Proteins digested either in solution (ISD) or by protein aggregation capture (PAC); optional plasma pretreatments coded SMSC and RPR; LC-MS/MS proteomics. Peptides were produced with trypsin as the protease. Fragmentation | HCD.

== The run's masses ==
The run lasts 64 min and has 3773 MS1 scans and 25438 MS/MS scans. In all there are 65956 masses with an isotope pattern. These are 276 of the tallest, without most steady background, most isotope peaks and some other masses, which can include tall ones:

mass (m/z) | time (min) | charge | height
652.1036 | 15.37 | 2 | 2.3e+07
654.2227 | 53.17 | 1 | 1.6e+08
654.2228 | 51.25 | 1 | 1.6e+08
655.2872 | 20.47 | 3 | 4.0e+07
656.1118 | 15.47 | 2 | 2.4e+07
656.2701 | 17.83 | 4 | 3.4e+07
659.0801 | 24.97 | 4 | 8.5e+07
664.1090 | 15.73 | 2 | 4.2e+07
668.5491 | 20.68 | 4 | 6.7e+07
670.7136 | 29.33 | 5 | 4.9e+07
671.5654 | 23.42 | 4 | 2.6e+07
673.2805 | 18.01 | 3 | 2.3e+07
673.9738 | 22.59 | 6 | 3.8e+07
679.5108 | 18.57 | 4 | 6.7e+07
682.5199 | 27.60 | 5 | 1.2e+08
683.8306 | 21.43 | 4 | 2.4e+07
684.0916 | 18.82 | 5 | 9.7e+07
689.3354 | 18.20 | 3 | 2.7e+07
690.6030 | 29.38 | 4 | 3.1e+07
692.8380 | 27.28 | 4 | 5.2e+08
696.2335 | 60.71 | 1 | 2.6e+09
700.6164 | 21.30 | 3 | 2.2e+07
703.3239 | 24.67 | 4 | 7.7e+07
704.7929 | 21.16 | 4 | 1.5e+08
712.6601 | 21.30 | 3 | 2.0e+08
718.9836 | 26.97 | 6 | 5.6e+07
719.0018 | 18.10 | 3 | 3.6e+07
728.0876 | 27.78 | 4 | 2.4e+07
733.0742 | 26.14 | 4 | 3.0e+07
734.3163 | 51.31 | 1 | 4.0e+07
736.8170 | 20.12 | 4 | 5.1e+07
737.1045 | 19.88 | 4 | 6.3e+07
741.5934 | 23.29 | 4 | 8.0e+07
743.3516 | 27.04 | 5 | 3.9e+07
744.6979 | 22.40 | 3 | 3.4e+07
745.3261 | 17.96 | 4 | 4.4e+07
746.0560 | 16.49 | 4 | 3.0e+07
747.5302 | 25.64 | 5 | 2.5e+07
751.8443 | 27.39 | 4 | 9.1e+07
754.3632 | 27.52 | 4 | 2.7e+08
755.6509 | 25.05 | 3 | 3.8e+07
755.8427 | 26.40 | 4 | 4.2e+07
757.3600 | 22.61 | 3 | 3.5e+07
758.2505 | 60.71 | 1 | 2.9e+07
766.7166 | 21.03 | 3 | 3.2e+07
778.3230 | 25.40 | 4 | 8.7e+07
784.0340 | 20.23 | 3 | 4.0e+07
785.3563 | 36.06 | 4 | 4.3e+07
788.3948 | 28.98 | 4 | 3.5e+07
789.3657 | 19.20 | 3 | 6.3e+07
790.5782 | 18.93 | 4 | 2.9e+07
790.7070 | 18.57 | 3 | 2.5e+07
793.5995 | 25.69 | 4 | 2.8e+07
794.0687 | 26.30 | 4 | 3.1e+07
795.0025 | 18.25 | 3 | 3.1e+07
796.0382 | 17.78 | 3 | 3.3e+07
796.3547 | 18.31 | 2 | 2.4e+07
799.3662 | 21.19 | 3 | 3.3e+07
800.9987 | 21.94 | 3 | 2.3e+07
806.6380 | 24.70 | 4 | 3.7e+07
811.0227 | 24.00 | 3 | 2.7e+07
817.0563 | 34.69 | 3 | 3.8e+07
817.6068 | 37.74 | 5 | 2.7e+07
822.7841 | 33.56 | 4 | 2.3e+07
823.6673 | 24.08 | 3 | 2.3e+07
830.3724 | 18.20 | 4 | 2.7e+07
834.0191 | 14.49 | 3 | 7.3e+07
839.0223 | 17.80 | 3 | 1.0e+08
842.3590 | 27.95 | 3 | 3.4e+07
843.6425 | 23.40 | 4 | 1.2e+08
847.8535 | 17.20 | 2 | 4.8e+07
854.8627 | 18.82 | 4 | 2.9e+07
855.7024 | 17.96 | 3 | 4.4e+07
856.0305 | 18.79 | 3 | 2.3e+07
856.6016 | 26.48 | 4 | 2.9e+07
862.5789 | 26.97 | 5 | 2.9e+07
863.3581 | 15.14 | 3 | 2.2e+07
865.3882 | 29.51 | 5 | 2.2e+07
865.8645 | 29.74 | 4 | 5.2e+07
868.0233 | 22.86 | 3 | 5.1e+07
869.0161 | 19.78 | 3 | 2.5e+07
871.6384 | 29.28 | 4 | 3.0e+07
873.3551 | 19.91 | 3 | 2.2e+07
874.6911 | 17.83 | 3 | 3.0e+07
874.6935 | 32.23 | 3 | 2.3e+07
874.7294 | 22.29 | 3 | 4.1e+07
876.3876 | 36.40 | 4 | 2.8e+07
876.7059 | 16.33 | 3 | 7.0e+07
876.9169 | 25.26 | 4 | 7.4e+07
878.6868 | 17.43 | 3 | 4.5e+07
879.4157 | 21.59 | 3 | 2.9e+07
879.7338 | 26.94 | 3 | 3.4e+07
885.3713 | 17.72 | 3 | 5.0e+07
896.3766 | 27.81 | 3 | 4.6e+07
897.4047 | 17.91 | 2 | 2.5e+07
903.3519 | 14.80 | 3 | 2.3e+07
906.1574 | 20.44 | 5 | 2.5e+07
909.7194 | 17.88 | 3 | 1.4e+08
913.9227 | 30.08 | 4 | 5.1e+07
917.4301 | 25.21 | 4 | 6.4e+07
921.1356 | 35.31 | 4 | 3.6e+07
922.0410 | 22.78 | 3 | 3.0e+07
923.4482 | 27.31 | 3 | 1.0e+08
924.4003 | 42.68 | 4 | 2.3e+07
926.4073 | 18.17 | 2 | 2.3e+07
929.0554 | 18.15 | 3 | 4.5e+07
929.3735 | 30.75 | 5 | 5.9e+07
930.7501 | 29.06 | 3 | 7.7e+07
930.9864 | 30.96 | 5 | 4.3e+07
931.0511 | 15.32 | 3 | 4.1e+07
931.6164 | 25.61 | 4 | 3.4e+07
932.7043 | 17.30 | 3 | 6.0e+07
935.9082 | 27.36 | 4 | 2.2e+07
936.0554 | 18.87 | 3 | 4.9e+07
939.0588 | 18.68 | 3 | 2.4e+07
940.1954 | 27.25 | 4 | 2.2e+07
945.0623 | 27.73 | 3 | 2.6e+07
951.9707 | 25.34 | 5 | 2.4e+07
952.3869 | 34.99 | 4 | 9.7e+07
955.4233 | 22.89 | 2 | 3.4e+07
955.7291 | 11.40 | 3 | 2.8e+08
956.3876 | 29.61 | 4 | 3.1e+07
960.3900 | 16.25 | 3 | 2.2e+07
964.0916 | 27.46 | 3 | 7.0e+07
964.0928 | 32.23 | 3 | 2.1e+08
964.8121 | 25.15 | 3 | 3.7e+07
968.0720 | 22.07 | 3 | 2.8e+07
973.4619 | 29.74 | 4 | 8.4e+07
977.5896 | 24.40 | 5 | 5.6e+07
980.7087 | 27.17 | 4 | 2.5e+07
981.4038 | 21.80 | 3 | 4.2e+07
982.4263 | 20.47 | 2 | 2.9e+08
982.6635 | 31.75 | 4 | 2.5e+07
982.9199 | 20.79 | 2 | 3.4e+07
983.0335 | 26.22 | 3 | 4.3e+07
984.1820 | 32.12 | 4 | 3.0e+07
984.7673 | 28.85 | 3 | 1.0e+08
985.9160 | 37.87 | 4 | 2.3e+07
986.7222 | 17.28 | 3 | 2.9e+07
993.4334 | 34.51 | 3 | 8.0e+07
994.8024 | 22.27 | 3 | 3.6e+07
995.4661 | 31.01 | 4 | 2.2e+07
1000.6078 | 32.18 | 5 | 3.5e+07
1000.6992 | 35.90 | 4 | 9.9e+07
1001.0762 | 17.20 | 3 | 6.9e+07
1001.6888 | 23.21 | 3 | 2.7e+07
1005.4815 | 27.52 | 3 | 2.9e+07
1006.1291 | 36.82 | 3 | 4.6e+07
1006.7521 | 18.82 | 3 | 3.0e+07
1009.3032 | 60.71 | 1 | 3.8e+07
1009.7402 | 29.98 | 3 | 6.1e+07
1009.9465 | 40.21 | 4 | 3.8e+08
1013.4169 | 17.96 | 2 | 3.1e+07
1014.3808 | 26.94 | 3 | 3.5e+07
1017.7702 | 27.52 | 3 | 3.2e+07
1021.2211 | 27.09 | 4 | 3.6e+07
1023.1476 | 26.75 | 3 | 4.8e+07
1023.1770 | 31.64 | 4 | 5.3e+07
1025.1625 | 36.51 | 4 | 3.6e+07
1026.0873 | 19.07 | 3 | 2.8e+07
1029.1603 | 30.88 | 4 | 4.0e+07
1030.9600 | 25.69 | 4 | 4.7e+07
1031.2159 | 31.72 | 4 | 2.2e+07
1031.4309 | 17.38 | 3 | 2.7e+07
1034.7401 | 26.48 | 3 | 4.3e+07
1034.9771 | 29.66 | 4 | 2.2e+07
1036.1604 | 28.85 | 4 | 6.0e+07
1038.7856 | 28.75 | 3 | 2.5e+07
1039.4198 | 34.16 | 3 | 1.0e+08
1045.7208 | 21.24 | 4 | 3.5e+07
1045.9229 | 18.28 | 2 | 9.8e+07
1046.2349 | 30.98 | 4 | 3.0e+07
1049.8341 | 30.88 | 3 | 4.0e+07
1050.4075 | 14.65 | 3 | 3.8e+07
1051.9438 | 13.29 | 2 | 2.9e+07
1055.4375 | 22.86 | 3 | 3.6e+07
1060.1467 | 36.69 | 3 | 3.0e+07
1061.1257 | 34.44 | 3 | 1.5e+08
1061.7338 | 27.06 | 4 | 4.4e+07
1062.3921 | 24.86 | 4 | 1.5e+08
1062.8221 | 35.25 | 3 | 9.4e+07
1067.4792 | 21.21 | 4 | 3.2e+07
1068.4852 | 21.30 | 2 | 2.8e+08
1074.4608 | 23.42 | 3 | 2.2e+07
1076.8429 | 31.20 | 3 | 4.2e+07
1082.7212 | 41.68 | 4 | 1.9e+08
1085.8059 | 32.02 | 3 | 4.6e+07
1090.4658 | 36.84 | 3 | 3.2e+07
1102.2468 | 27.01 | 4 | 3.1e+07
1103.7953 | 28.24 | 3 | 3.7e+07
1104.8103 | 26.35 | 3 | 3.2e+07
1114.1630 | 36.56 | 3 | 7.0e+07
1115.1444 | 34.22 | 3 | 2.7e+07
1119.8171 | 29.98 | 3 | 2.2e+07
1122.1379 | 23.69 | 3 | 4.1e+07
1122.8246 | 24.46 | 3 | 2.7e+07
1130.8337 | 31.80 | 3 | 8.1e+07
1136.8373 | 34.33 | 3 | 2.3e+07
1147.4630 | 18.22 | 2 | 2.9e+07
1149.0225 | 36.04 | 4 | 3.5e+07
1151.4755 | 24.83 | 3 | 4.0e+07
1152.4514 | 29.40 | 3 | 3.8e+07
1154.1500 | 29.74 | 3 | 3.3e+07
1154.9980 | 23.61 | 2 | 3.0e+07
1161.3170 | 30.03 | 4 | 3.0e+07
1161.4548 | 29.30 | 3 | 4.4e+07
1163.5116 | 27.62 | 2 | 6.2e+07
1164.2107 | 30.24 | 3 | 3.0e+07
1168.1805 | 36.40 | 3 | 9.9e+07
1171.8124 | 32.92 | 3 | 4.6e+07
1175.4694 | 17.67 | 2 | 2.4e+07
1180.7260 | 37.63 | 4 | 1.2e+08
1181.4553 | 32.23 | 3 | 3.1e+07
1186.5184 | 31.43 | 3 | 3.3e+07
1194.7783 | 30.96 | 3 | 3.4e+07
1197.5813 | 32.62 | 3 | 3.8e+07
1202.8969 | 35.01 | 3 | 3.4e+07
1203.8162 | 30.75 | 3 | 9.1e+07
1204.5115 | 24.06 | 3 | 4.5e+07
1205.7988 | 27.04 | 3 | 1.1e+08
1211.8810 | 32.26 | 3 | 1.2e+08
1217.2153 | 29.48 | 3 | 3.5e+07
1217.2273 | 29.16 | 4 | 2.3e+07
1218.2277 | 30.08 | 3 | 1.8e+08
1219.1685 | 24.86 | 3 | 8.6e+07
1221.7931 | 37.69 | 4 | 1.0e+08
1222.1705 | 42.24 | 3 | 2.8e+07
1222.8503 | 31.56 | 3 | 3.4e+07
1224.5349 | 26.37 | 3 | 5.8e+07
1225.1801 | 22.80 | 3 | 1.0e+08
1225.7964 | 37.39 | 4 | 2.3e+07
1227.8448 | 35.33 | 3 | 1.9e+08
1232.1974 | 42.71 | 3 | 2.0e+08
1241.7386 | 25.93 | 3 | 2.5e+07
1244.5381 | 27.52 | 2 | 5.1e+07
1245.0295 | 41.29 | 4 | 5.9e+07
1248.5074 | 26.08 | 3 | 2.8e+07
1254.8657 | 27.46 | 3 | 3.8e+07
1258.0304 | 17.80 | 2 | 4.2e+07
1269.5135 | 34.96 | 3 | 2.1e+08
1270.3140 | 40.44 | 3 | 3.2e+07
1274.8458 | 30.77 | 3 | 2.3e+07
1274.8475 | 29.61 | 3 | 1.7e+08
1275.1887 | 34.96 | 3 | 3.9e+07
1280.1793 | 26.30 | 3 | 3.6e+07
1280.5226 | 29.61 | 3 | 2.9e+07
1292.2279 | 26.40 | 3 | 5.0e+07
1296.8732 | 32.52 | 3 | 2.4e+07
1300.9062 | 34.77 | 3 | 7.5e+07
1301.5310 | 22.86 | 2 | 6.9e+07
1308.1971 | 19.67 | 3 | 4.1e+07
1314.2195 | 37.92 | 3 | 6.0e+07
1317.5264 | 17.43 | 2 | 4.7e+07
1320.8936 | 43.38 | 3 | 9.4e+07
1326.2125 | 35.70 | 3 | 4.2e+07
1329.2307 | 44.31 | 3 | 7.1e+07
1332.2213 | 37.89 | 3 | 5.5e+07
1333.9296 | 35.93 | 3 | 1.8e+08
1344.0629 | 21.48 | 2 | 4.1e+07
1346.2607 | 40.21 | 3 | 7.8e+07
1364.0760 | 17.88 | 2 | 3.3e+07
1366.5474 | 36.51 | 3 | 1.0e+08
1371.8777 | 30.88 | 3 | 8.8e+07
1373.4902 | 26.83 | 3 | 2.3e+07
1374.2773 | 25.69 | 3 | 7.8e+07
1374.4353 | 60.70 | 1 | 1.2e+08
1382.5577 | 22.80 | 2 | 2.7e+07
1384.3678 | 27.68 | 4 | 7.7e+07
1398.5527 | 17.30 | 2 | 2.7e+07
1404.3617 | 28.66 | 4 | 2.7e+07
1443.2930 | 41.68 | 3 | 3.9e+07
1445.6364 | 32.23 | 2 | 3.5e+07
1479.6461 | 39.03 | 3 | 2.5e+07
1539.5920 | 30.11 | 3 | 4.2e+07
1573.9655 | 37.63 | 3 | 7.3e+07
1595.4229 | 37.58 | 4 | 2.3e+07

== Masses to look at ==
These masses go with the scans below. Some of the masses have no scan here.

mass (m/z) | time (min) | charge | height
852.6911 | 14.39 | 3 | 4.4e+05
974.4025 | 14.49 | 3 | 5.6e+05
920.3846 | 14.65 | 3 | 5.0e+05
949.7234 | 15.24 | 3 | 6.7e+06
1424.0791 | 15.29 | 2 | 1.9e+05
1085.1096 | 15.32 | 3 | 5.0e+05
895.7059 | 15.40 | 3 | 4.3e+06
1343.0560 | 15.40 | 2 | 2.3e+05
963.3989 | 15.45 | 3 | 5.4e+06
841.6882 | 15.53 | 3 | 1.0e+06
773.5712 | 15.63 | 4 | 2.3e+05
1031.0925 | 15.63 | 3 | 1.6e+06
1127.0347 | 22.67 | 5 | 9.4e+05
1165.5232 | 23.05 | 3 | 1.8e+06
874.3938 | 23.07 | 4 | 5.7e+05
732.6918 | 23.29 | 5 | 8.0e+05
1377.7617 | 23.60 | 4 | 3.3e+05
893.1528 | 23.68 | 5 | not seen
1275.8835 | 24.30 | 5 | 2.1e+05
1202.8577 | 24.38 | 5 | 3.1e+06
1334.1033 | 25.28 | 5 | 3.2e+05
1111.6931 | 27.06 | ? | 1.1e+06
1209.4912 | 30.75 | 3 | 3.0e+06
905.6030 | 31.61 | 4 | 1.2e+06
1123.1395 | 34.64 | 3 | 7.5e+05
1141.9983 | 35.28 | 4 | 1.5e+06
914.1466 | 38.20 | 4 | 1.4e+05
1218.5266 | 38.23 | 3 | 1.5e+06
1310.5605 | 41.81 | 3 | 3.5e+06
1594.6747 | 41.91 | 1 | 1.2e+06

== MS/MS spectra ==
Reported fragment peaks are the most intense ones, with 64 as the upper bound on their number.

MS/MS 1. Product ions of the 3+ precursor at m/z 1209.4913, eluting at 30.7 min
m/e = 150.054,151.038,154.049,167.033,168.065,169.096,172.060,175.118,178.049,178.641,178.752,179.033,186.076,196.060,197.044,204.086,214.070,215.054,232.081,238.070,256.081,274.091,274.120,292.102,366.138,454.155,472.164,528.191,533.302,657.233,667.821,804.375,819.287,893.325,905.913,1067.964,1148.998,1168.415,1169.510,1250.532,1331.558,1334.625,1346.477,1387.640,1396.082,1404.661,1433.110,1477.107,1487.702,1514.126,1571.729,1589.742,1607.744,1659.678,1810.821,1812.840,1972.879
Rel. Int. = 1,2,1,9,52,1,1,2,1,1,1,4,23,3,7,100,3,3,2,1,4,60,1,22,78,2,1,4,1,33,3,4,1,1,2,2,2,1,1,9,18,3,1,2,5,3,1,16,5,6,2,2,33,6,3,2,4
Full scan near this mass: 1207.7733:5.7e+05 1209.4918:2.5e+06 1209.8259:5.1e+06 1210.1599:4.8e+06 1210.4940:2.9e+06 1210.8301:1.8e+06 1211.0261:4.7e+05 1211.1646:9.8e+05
Best match: SWPAVGNC[Carbamidomethyl]SSALR carrying about 2222 Da of N-glycan of unsettled composition (confidence 90%)
Peaks accounted for:
204.09 oxonium HexNAc
366.14 oxonium HexHexNAc
274.09 oxonium NeuAc-H2O
168.07 oxonium HexNAc-2H2O
657.23 oxonium HexHexNAcNeuAc
1607.74 Y1
186.08 oxonium HexNAc-H2O
292.10 oxonium NeuAc
528.19 oxonium Hex2HexNAc
1972.88 Y3
804.38 Y1++
1810.82 Y2
1404.66 Y0
1067.96 Y4++
1149.00 Y5++
175.12 y1
905.91 Y2++
169.10 PA internal
274.12 b2
533.30 y5

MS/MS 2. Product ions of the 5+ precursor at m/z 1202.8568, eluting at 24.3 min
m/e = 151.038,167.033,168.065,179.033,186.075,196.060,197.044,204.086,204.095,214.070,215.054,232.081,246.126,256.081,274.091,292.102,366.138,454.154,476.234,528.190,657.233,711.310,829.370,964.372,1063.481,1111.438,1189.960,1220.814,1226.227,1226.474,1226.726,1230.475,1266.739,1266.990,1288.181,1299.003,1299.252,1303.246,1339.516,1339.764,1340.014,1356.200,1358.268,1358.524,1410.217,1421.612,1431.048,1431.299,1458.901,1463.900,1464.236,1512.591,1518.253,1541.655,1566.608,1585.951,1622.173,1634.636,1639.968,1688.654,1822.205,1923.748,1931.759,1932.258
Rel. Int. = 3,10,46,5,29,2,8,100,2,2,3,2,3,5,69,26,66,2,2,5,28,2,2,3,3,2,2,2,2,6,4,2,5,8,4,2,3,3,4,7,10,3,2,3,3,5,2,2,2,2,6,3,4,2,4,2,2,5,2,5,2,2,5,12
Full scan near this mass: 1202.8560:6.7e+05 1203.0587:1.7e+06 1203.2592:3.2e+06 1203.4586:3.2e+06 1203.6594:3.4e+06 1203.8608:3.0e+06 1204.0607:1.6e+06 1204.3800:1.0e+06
Best match: no peptide assigned

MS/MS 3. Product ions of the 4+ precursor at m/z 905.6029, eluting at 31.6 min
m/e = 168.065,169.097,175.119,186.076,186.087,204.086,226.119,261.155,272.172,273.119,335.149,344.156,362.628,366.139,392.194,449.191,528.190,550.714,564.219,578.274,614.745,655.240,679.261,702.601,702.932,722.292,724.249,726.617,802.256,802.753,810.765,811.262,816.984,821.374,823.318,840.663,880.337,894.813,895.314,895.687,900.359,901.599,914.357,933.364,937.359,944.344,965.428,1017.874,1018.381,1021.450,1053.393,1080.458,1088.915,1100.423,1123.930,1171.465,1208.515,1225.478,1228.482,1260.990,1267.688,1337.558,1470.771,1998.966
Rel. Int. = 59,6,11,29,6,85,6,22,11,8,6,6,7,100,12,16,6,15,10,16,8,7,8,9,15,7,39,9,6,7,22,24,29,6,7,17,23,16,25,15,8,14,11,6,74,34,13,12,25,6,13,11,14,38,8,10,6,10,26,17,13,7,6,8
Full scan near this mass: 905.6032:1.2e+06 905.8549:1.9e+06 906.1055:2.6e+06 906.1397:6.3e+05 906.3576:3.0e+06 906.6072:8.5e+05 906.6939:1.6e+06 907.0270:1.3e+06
Best match: C[Carbamidomethyl]DC[Carbamidomethyl]NGHSETC[Carbamidomethyl]HFDPAVFAASQGAYGGVC[Carbamidomethyl]DNC[Carbamidomethyl]R (confidence 99%)
Peaks accounted for:
937.36 y8
724.25 y5
1100.42 y9
944.34 b16++
816.98 b22+++
1228.48 y11
895.31 b15++ M+1
1018.38 b17++ M+1
811.26 b13++ M+1
880.34 y7
810.77 b13++
840.66 b23+++
449.19 y3
894.81 b15++
702.93 b18+++ M+1
550.71 y9++
1088.92 b19++
1053.39 b18++
1017.87 b17++
175.12 y1
564.22 y4
1171.47 y10
702.60 b18+++
273.12 SQG internal
614.75 y11++
802.75 b13-NH3++ M+1
823.32 y6
722.29 y13++
362.63 y5++
169.10 PA internal
335.15 y2
802.26 b13-NH3++
528.19 ETC[Carbamidomethyl]H internal
344.16 ASQG internal
186.09 QG internal

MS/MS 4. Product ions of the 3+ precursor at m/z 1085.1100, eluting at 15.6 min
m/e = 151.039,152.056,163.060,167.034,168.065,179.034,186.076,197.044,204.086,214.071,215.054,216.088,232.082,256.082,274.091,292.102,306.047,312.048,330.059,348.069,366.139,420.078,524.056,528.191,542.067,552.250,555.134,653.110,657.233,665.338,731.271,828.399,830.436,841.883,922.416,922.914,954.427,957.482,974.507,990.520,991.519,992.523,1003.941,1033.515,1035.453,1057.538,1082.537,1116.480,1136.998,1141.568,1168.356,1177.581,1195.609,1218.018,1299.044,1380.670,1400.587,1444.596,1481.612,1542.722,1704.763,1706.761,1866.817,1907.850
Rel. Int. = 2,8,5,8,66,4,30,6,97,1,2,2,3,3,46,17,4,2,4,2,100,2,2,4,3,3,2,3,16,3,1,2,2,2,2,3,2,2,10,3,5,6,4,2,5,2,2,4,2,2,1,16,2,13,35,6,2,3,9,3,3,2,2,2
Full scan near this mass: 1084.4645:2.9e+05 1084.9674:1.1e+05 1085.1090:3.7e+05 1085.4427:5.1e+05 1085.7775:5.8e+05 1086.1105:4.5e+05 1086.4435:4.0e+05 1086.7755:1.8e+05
Best match: N[Glycan:HexNAc5Hex6NeuAc1]QTHAIYK (confidence 90%)
Peaks accounted for:
366.14 oxonium HexHexNAc
204.09 oxonium HexNAc
168.07 oxonium HexNAc-2H2O
274.09 oxonium NeuAc-H2O
186.08 oxonium HexNAc-H2O
292.10 oxonium NeuAc
657.23 oxonium HexHexNAcNeuAc
1177.58 Y1
974.51 Y0
1380.67 Y2
528.19 oxonium Hex2HexNAc
1704.76 Y4
552.25 b5
665.34 b6
1542.72 Y3
828.40 b7
1866.82 Y5

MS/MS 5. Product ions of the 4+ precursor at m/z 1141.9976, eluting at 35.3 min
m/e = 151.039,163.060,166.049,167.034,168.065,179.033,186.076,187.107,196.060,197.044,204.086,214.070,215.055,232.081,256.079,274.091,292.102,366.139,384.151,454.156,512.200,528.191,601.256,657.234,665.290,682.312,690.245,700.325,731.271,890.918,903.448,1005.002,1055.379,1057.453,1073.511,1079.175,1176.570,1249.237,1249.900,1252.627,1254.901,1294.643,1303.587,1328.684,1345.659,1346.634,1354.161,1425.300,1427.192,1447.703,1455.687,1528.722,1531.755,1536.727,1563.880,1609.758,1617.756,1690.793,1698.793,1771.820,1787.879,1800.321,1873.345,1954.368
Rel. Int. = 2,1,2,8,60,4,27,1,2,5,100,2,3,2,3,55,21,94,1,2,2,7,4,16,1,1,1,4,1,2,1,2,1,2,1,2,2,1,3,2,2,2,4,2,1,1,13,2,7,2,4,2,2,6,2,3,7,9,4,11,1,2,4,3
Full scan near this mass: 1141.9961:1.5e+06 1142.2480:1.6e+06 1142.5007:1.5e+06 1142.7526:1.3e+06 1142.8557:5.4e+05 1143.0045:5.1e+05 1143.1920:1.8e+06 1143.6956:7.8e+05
Best match: none found

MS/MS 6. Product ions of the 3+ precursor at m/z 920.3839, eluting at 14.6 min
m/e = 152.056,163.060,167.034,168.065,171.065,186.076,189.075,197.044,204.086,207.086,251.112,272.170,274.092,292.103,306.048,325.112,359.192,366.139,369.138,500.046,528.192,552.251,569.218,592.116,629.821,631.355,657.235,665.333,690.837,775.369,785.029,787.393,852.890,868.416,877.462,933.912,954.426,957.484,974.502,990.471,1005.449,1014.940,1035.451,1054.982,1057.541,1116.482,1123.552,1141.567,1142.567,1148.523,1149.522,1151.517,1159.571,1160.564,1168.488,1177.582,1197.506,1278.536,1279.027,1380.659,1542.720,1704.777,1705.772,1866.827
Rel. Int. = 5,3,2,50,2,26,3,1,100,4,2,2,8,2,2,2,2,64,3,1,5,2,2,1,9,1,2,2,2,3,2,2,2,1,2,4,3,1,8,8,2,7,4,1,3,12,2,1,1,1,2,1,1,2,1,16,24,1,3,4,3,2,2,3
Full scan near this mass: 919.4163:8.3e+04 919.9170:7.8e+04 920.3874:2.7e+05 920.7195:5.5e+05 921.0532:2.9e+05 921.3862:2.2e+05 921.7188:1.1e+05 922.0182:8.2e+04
Best match: NQTHAIYK with an N-glycan of about 1785 Da, composition not settled (confidence 90%)
Peaks accounted for:
204.09 oxonium HexNAc
366.14 oxonium HexHexNAc
168.07 oxonium HexNAc-2H2O
186.08 oxonium HexNAc-H2O
1177.58 Y1
974.50 Y0
528.19 oxonium Hex2HexNAc
933.91 Y5++
1380.66 Y2
1866.83 Y5
1542.72 Y3
552.25 b5
852.89 Y4++
690.84 Y2++
1705.77 Y4 M+1
665.33 b6
1704.78 Y4
631.36 y5

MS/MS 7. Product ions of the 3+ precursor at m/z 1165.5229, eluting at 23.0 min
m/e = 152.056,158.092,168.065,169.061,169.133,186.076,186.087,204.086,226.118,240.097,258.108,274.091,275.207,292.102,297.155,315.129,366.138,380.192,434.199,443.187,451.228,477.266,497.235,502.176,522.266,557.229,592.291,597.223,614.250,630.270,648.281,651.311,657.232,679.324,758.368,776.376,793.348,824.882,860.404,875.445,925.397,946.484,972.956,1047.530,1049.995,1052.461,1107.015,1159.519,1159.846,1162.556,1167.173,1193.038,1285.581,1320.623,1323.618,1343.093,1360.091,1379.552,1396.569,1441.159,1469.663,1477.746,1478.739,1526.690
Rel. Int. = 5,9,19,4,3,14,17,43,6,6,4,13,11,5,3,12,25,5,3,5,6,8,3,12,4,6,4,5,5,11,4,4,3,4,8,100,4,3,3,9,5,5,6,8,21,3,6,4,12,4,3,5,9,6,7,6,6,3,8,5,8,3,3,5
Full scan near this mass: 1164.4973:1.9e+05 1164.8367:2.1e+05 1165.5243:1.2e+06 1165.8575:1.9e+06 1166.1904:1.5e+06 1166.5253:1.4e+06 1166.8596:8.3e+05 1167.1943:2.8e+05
Best match: NAEQNGPVDGQGDNPGPQAAEQGTDTAVPSDSDKK (confidence 99%)
Peaks accounted for:
776.38 y7
1050.00 y21++
186.09 b2
502.18 PSDSD internal
315.13 b3
1159.85 prec-NH3+++
275.21 y2
630.27 PSDSDK internal
875.45 y8
1285.58 y26++
158.09 a2
1469.66 y30++
477.27 y4
758.37 y7-H2O
1047.53 y10
1396.57 b14
451.23 PGPQA internal
1320.62 y13
226.12 PQ internal
557.23 b5
1107.02 y22++
1343.09 y27++
240.10 EQ-H2O internal
972.96 y19++
597.22 b6-NH3
380.19 PGPQ internal
1526.69 y31++
614.25 b6
1193.04 y24++
946.48 y9
1441.16 y29++
443.19 b4
925.40 b9
1159.52 prec-H2O+++
169.06 b2-NH3
1162.56 y11
592.29 y5
679.32 y6
793.35 b8-NH3
522.27 PGPQAA internal
258.11 EQ internal
1379.55 b14-NH3
860.40 y17++
824.88 y16++
297.16 PQA internal
497.24 PVDGQ internal

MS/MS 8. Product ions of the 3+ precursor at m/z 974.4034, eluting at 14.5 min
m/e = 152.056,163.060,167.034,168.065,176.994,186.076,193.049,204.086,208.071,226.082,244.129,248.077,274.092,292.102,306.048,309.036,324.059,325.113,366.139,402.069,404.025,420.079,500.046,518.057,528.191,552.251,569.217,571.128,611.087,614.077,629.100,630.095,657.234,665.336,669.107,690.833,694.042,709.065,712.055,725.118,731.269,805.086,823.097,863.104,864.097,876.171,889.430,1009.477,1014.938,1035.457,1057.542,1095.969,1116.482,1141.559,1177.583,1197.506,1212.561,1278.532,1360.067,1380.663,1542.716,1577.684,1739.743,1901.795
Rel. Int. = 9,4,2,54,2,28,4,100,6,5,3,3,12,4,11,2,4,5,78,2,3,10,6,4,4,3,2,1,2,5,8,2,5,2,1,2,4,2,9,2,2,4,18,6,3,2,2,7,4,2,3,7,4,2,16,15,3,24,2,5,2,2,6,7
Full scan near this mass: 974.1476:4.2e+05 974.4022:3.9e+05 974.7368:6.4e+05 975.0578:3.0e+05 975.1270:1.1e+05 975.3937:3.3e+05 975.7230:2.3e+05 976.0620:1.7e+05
Best match: NQTHAIYK carrying about 1947 Da of N-glycan of unsettled composition (confidence 90%)
Peaks accounted for:
204.09 oxonium HexNAc
366.14 oxonium HexHexNAc
168.07 oxonium HexNAc-2H2O
186.08 oxonium HexNAc-H2O
1177.58 Y1
1380.66 Y2
226.08 b2-NH3
528.19 oxonium Hex2HexNAc
552.25 b5
1542.72 Y3
665.34 b6
690.83 Y2++

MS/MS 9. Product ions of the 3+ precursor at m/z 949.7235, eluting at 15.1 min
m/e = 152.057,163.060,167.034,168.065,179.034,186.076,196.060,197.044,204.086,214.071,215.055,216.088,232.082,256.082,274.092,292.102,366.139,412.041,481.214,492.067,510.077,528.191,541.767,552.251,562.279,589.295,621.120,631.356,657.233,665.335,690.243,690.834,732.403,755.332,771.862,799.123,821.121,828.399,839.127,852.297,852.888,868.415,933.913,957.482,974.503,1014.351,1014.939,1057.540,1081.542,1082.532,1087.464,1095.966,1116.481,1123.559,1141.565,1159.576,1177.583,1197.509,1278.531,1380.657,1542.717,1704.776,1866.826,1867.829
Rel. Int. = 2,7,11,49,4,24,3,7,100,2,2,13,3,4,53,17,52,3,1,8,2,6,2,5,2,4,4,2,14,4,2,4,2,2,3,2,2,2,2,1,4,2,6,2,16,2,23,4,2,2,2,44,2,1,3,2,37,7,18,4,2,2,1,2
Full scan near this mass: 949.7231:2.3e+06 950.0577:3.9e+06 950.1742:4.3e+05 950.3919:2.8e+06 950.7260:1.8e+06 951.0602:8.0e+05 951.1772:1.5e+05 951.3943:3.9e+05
Best match: N[Glycan:HexNAc3Hex6NeuAc1]QTHAIYK (confidence 90%)
Peaks accounted for:
204.09 oxonium HexNAc
274.09 oxonium NeuAc-H2O
366.14 oxonium HexHexNAc
168.07 oxonium HexNAc-2H2O
1177.58 Y1
186.08 oxonium HexNAc-H2O
292.10 oxonium NeuAc
974.50 Y0
657.23 oxonium HexHexNAcNeuAc
933.91 Y5++
528.19 oxonium Hex2HexNAc
552.25 b5
852.89 Y4++
665.34 b6
690.83 Y2++
589.30 Y1++
1380.66 Y2
771.86 Y3++
1704.78 Y4
631.36 y5
1867.83 Y5 M+1
732.40 y6
1542.72 Y3
828.40 b7
481.21 b4
1866.83 Y5

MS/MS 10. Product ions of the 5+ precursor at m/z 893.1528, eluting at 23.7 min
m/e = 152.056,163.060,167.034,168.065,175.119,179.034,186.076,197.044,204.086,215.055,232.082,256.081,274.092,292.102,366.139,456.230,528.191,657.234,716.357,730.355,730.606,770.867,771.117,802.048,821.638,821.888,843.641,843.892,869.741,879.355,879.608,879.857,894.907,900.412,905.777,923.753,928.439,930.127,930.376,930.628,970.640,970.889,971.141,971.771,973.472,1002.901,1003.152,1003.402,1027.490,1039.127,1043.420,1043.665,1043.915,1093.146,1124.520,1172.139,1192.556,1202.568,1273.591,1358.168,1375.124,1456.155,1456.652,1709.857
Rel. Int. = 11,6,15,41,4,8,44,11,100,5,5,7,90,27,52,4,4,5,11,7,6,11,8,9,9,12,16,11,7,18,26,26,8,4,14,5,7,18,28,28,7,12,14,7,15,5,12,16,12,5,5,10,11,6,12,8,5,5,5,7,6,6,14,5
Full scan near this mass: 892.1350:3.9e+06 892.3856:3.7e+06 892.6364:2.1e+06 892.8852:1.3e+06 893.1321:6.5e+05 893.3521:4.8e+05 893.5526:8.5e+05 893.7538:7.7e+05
Best match: unidentified

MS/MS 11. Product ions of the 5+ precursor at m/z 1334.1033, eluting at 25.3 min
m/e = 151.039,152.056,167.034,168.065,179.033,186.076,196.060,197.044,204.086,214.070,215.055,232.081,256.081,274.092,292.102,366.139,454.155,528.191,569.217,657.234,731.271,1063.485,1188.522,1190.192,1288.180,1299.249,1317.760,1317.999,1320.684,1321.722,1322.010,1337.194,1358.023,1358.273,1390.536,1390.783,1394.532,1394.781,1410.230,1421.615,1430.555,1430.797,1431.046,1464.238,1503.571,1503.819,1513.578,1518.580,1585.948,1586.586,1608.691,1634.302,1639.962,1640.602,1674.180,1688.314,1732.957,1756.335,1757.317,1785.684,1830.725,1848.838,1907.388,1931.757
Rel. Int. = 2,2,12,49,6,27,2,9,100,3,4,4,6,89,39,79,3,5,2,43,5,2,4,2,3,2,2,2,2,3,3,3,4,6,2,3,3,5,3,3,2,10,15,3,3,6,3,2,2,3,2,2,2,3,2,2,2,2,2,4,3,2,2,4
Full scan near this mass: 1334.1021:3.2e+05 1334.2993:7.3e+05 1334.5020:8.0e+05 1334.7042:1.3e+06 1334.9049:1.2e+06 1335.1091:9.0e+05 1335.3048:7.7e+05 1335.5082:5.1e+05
Best match: none found

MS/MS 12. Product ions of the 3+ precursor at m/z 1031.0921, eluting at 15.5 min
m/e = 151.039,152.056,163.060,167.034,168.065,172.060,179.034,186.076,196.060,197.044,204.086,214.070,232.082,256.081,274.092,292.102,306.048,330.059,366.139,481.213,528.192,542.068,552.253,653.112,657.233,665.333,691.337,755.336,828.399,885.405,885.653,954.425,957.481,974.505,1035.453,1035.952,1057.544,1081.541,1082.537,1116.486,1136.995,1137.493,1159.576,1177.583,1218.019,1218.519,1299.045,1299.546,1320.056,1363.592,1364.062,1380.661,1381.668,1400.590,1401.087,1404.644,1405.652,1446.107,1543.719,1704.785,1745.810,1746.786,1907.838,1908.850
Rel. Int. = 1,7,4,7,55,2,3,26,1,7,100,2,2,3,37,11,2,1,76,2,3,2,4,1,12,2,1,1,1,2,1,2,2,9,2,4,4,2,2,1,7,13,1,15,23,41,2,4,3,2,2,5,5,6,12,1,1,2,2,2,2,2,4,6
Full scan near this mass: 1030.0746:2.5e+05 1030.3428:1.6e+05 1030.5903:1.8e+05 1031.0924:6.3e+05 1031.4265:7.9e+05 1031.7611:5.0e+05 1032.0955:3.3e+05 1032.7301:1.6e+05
Best match: N[Glycan:HexNAc5Hex5NeuAc1]QTHAIYK (confidence 90%)
Peaks accounted for:
204.09 oxonium HexNAc
366.14 oxonium HexHexNAc
168.07 oxonium HexNAc-2H2O
274.09 oxonium NeuAc-H2O
186.08 oxonium HexNAc-H2O
1177.58 Y1
657.23 oxonium HexHexNAcNeuAc
292.10 oxonium NeuAc
974.51 Y0
1381.67 Y2 M+1
1380.66 Y2
552.25 b5
528.19 oxonium Hex2HexNAc
665.33 b6
1704.79 Y4
481.21 b4
828.40 b7

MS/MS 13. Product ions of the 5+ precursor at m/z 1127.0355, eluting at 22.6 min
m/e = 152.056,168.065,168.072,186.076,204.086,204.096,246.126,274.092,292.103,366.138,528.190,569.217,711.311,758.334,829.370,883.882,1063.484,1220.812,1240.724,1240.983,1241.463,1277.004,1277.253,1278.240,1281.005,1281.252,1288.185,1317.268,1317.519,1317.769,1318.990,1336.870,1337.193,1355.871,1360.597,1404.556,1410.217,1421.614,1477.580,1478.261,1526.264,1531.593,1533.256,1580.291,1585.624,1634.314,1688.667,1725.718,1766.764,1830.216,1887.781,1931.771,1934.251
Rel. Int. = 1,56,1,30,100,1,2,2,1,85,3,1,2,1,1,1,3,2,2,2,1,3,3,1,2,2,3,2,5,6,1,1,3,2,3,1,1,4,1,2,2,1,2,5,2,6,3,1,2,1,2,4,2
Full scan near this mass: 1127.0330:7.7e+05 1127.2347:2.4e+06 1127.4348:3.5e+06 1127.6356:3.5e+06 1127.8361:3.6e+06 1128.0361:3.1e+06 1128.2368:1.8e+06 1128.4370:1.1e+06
Best match: C[Carbamidomethyl]INGTC[Carbamidomethyl]YC[Carbamidomethyl]EEGFTGEDC[Carbamidomethyl]GKPTC[Carbamidomethyl]PHAC[Carbamidomethyl]HTQGR plus an N-glycan near 1972 Da; its composition is open (confidence 90%)
Peaks accounted for:
204.09 oxonium HexNAc
366.14 oxonium HexHexNAc
168.07 oxonium HexNAc-2H2O
186.08 oxonium HexNAc-H2O
1421.61 y12
1931.77 Y1++
528.19 oxonium Hex2HexNAc
1288.19 Y1+++
1337.19 Y1+Fuc+++ M+1
1063.48 y9
246.13 a2
1355.87 Y2+++
711.31 y12++
1766.76 y15
1404.56 Y2+Fuc+++
829.37 y7
1830.22 Y0++
883.88 y15++
1336.87 Y1+Fuc+++
1477.58 y25++
758.33 y6

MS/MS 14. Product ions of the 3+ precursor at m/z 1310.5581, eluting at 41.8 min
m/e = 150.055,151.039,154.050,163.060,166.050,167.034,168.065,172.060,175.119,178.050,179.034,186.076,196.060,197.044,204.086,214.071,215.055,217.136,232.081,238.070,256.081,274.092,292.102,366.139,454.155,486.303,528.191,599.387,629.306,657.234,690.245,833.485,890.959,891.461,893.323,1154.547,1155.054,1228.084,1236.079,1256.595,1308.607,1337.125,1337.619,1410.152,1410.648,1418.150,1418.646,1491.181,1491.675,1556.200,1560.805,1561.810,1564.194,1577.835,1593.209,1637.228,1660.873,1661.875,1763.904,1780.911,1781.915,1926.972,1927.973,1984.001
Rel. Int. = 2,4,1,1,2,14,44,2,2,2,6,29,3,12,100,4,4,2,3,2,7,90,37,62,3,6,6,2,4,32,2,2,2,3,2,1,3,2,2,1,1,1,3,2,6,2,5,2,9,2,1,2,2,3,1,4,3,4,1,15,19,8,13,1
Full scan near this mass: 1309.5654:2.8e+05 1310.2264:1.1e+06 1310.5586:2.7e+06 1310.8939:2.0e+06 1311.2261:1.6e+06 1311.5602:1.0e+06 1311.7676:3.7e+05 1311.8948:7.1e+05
Best match: MIEN[Glycan:HexNAc4Hex5Fuc1NeuAc2]GSLSFLPTLR picked at isotope +1 (confidence 90%)
Peaks accounted for:
204.09 oxonium HexNAc
274.09 oxonium NeuAc-H2O
366.14 oxonium HexHexNAc
168.07 oxonium HexNAc-2H2O
292.10 oxonium NeuAc
657.23 oxonium HexHexNAcNeuAc
186.08 oxonium HexNAc-H2O
1781.92 Y1 M+1
1780.91 Y1
1927.97 Y1+Fuc M+1
1926.97 Y1+Fuc
486.30 y4
528.19 oxonium Hex2HexNAc
1577.84 Y0
891.46 Y1++ M+1
1155.05 Y4++ M+1
175.12 y1
833.49 y7
890.96 Y1++
599.39 y5
217.14 a2
1984.00 Y2
1154.55 Y4++

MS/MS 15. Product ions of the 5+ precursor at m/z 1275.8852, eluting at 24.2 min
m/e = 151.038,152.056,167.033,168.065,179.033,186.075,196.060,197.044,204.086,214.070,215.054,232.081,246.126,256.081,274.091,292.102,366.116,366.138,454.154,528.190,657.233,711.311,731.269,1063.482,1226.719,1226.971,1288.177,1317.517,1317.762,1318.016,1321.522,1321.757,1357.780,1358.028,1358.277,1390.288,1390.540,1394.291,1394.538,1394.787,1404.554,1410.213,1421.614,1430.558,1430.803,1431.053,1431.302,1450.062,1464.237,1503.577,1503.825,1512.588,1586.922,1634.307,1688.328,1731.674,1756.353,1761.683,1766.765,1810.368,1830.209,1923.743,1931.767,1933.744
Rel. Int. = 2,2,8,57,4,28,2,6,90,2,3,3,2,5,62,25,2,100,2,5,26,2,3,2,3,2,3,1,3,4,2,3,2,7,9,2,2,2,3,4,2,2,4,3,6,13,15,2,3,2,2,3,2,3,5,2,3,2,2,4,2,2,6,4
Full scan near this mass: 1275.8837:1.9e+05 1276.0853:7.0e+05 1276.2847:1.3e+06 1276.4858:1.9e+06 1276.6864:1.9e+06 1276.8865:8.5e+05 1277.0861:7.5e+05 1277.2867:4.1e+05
Best match: unidentified

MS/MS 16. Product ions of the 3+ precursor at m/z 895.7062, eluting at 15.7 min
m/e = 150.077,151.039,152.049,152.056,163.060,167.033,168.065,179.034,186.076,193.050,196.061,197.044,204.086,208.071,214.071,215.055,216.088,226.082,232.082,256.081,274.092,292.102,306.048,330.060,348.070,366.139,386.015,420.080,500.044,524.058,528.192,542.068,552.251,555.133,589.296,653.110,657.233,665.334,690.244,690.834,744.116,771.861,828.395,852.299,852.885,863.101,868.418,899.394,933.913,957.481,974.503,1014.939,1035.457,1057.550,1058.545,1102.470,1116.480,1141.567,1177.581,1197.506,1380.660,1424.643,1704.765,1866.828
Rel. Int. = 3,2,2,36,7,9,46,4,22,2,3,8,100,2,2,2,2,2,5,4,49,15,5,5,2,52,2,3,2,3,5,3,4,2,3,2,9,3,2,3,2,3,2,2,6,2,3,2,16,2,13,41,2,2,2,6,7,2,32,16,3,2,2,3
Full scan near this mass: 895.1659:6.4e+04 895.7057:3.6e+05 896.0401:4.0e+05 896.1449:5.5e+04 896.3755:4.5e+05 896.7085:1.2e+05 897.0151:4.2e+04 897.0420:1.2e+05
Best match: N[Glycan:HexNAc3Hex5NeuAc1]QTHAIYK (confidence 90%)
Peaks accounted for:
204.09 oxonium HexNAc
366.14 oxonium HexHexNAc
274.09 oxonium NeuAc-H2O
168.07 oxonium HexNAc-2H2O
1177.58 Y1
186.08 oxonium HexNAc-H2O
933.91 Y5++
292.10 oxonium NeuAc
974.50 Y0
657.23 oxonium HexHexNAcNeuAc
852.89 Y4++
528.19 oxonium Hex2HexNAc
552.25 b5
589.30 Y1++
1380.66 Y2
1866.83 Y5
690.83 Y2++
665.33 b6
771.86 Y3++
828.40 b7
226.08 b2-NH3
1704.77 Y4

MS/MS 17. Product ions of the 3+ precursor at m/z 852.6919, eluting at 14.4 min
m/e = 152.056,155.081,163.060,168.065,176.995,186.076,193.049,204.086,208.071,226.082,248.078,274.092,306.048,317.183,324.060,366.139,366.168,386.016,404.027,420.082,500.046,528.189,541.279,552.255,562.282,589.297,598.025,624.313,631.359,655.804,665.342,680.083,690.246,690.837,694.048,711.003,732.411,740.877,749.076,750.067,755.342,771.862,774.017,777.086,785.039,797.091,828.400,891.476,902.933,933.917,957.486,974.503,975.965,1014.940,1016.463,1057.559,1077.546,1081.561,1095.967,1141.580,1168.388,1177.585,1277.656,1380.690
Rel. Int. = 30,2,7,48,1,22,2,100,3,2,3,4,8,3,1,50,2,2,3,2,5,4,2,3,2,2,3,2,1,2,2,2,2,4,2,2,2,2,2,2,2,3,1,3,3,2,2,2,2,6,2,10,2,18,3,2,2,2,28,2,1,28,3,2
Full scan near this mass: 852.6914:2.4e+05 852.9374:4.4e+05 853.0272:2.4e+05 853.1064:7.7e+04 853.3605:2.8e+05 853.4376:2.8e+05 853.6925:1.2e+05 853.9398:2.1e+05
Best match: N[Glycan:HexNAc3Hex6]QTHAIYK (confidence 90%)
Peaks accounted for:
204.09 oxonium HexNAc
366.14 oxonium HexHexNAc
168.07 oxonium HexNAc-2H2O
1177.59 Y1
186.08 oxonium HexNAc-H2O
974.50 Y0
933.92 Y5++
528.19 oxonium Hex2HexNAc
690.84 Y2++
771.86 Y3++
552.26 b5
1380.69 Y2
665.34 b6
589.30 Y1++
226.08 b2-NH3
828.40 b7
732.41 y6
631.36 y5

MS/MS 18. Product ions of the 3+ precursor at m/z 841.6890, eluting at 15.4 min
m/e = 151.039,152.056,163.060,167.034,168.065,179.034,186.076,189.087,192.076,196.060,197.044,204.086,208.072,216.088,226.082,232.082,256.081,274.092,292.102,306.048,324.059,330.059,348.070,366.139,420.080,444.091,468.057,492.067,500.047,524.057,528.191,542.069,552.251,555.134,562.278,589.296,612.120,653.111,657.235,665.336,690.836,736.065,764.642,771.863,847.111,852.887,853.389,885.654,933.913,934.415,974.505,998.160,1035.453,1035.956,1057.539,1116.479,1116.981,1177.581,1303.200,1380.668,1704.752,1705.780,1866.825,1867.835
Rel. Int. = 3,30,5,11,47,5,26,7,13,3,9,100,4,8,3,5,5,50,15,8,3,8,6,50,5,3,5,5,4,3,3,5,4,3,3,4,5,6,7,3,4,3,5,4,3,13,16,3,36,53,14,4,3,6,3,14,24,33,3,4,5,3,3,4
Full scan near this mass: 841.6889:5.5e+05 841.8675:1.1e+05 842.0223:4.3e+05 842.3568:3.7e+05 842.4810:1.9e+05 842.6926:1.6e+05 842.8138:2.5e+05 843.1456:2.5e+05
Best match: N[Glycan:HexNAc3Hex4NeuAc1]QTHAIYK (confidence 90%)
Peaks accounted for:
204.09 oxonium HexNAc
934.42 Y5++ M+1
274.09 oxonium NeuAc-H2O
366.14 oxonium HexHexNAc
168.07 oxonium HexNAc-2H2O
933.91 Y5++
1177.58 Y1
186.08 oxonium HexNAc-H2O
853.39 Y4++ M+1
292.10 oxonium NeuAc
974.51 Y0
852.89 Y4++
657.24 oxonium HexHexNAcNeuAc
1704.75 Y4
552.25 b5
589.30 Y1++
1867.84 Y5 M+1
690.84 Y2++
1380.67 Y2
771.86 Y3++
528.19 oxonium Hex2HexNAc
665.34 b6
1866.83 Y5
226.08 b2-NH3

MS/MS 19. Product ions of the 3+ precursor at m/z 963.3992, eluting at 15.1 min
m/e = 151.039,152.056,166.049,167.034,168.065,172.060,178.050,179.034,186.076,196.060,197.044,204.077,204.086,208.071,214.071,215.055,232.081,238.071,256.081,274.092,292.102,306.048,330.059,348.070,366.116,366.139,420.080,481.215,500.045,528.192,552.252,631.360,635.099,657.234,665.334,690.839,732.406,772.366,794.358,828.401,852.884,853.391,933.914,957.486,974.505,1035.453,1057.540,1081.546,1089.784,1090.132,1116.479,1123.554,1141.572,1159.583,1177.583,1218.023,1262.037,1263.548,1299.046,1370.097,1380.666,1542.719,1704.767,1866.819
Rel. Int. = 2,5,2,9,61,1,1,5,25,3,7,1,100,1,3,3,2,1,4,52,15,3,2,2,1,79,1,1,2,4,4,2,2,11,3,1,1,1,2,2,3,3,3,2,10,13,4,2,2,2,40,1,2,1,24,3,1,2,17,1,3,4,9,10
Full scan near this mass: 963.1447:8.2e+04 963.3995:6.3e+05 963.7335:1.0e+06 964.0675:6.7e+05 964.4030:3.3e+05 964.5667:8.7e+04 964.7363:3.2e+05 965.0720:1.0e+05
Best match: N[Glycan:HexNAc4Hex5NeuAc1]QTHAIYK (confidence 90%)
Peaks accounted for:
204.09 oxonium HexNAc
366.14 oxonium HexHexNAc
168.07 oxonium HexNAc-2H2O
274.09 oxonium NeuAc-H2O
186.08 oxonium HexNAc-H2O
1177.58 Y1
292.10 oxonium NeuAc
657.23 oxonium HexHexNAcNeuAc
1866.82 Y5
974.51 Y0
1704.77 Y4
528.19 oxonium Hex2HexNAc
552.25 b5
1542.72 Y3
1380.67 Y2
933.91 Y5++
853.39 Y4++ M+1
665.33 b6
852.88 Y4++
828.40 b7
631.36 y5
481.22 b4
690.84 Y2++
732.41 y6

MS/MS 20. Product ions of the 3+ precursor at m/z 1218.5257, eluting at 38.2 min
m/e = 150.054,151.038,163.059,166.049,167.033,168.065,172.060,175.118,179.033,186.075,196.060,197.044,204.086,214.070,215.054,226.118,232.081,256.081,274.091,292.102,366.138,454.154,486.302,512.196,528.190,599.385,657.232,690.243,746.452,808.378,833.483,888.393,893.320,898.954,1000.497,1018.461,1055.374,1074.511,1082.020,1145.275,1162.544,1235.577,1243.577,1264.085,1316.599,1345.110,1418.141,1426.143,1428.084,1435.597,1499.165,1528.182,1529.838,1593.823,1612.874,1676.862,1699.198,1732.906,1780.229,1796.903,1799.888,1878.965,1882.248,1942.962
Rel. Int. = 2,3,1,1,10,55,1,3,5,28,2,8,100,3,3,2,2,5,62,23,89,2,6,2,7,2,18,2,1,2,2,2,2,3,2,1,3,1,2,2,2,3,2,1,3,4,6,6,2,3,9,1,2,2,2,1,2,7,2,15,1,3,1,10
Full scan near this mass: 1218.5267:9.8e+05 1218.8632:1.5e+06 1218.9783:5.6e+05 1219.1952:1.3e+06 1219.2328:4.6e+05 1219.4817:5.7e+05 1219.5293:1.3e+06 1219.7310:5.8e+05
Best match: M[Oxidation]IEN[Glycan:HexNAc4Hex5Fuc1NeuAc1]GSLSFLPTLR (confidence 90%)
Peaks accounted for:
204.09 oxonium HexNAc
366.14 oxonium HexHexNAc
274.09 oxonium NeuAc-H2O
168.07 oxonium HexNAc-2H2O
186.08 oxonium HexNAc-H2O
292.10 oxonium NeuAc
657.23 oxonium HexHexNAcNeuAc
1796.90 Y1
1942.96 Y1+Fuc
528.19 oxonium Hex2HexNAc
486.30 y4
898.95 Y1++
175.12 y1
1593.82 Y0
1162.54 Y4++
1243.58 Y5++
833.48 y7
512.20 oxonium HexHexNAcFuc
599.39 y5
1000.50 Y2++
746.45 y6

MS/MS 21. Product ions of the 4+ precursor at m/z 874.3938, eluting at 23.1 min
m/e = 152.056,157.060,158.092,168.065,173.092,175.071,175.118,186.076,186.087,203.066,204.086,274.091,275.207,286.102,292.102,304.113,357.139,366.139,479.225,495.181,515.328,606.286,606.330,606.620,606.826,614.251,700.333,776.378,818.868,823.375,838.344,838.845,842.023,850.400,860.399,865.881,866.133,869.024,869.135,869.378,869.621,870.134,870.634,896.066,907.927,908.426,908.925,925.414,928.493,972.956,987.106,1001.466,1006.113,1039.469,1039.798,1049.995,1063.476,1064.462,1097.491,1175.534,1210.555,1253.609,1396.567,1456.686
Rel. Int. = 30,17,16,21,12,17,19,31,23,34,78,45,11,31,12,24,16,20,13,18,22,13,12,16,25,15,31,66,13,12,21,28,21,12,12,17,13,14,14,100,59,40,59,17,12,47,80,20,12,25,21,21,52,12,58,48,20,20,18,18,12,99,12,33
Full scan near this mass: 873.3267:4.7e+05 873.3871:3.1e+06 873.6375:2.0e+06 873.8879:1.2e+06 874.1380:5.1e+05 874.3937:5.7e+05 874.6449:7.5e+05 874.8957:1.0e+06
Same neutral mass as scan 7, in a different charge state and at about the same time. Recurring here: scan 7's b2, b6, b14, y2, y7, y17++, y19++ and y21++.
Best match: NAEQNGPVDGQGDNPGPQAAEQGTDTAVPSDSDKK (confidence 90%)
Peaks accounted for:
776.38 y7
1050.00 y21++
870.13 prec-NH3++++
700.33 y21+++
972.96 y19++
186.09 b2
1001.47 y20++
158.09 a2
614.25 b6
1396.57 b14
860.40 y17++
275.21 y2

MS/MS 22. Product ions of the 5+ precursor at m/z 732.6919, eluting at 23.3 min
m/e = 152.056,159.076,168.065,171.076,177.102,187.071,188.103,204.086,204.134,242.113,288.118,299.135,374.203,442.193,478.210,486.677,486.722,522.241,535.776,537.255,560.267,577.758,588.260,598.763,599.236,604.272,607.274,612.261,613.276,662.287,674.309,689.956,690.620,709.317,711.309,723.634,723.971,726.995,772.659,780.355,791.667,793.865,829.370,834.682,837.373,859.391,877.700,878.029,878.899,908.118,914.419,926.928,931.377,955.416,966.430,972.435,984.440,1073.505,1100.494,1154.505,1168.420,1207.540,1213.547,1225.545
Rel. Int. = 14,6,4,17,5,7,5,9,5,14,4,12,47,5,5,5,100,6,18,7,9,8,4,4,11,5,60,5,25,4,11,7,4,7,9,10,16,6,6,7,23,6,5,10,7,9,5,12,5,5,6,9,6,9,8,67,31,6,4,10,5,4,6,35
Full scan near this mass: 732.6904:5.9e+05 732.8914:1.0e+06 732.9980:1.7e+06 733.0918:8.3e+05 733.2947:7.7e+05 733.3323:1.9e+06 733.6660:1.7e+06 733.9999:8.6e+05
Best match: C[Carbamidomethyl]INGTC[Carbamidomethyl]YC[Carbamidomethyl]EEGFTGEDC[Carbamidomethyl]GKPTC[Carbamidomethyl]PHAC[Carbamidomethyl]HTQGR (confidence 90%)
Peaks accounted for:
791.67 y21+++
723.97 y19+++ M+1
878.03 y23+++ M+1
834.68 y22+++
723.63 y19+++
711.31 y12++
966.43 y8
689.96 y18+++
772.66 y20+++
829.37 y7
877.70 y23+++
612.26 y10++
442.19 y11+++

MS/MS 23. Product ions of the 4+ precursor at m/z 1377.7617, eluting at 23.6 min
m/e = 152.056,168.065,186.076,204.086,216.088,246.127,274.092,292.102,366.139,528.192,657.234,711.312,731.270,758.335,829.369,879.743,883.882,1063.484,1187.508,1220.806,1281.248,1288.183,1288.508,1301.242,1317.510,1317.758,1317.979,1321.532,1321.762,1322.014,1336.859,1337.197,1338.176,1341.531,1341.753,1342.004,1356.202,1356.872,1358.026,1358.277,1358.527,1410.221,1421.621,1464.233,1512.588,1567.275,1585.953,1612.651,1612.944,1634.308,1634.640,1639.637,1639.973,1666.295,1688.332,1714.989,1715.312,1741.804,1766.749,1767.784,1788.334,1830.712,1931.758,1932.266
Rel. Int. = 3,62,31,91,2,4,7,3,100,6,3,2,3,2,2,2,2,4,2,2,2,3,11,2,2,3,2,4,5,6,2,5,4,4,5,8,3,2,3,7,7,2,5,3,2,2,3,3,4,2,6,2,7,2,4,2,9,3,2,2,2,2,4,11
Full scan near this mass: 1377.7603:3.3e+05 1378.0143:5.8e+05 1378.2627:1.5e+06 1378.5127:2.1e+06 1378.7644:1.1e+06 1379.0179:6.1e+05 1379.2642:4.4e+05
Best match: unassigned

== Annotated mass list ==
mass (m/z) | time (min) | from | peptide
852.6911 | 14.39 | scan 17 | N[Glycan:HexNAc3Hex6]QTHAIYK
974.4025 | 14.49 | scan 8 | NQTHAIYK carrying about 1947 Da of N-glycan of unsettled composition
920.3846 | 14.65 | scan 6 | NQTHAIYK carrying about 1785 Da of N-glycan of unsettled composition
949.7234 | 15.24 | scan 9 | N[Glycan:HexNAc3Hex6NeuAc1]QTHAIYK
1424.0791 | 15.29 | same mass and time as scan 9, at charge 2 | N[Glycan:HexNAc3Hex6NeuAc1]QTHAIYK
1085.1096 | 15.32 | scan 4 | N[Glycan:HexNAc5Hex6NeuAc1]QTHAIYK
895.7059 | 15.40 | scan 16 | N[Glycan:HexNAc3Hex5NeuAc1]QTHAIYK
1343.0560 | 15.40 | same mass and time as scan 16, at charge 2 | N[Glycan:HexNAc3Hex5NeuAc1]QTHAIYK
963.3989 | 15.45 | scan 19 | N[Glycan:HexNAc4Hex5NeuAc1]QTHAIYK
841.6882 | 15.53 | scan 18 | N[Glycan:HexNAc3Hex4NeuAc1]QTHAIYK
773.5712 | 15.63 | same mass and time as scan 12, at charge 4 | N[Glycan:HexNAc5Hex5NeuAc1]QTHAIYK
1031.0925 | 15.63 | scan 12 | N[Glycan:HexNAc5Hex5NeuAc1]QTHAIYK
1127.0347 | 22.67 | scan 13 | C[Carbamidomethyl]INGTC[Carbamidomethyl]YC[Carbamidomethyl]EEGFTGEDC[Carbamidomethyl]GKPTC[Carbamidomethyl]PHAC[Carbamidomethyl]HTQGR carrying about 1972 Da of N-glycan of unsettled composition
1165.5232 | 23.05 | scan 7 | NAEQNGPVDGQGDNPGPQAAEQGTDTAVPSDSDKK
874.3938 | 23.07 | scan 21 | NAEQNGPVDGQGDNPGPQAAEQGTDTAVPSDSDKK
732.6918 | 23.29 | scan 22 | C[Carbamidomethyl]INGTC[Carbamidomethyl]YC[Carbamidomethyl]EEGFTGEDC[Carbamidomethyl]GKPTC[Carbamidomethyl]PHAC[Carbamidomethyl]HTQGR
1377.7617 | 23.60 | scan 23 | unassigned
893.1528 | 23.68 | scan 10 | unassigned
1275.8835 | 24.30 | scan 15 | unassigned
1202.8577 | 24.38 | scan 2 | unassigned
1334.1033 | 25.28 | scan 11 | unassigned
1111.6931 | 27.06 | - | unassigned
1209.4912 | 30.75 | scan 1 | SWPAVGNC[Carbamidomethyl]SSALR carrying about 2222 Da of N-glycan of unsettled composition
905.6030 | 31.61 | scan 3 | C[Carbamidomethyl]DC[Carbamidomethyl]NGHSETC[Carbamidomethyl]HFDPAVFAASQGAYGGVC[Carbamidomethyl]DNC[Carbamidomethyl]R
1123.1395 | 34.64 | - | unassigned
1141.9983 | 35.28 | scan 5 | unassigned
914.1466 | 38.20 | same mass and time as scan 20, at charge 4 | M[Oxidation]IEN[Glycan:HexNAc4Hex5Fuc1NeuAc1]GSLSFLPTLR
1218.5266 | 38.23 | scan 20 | M[Oxidation]IEN[Glycan:HexNAc4Hex5Fuc1NeuAc1]GSLSFLPTLR
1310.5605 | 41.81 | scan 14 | MIEN[Glycan:HexNAc4Hex5Fuc1NeuAc2]GSLSFLPTLR picked at isotope +1
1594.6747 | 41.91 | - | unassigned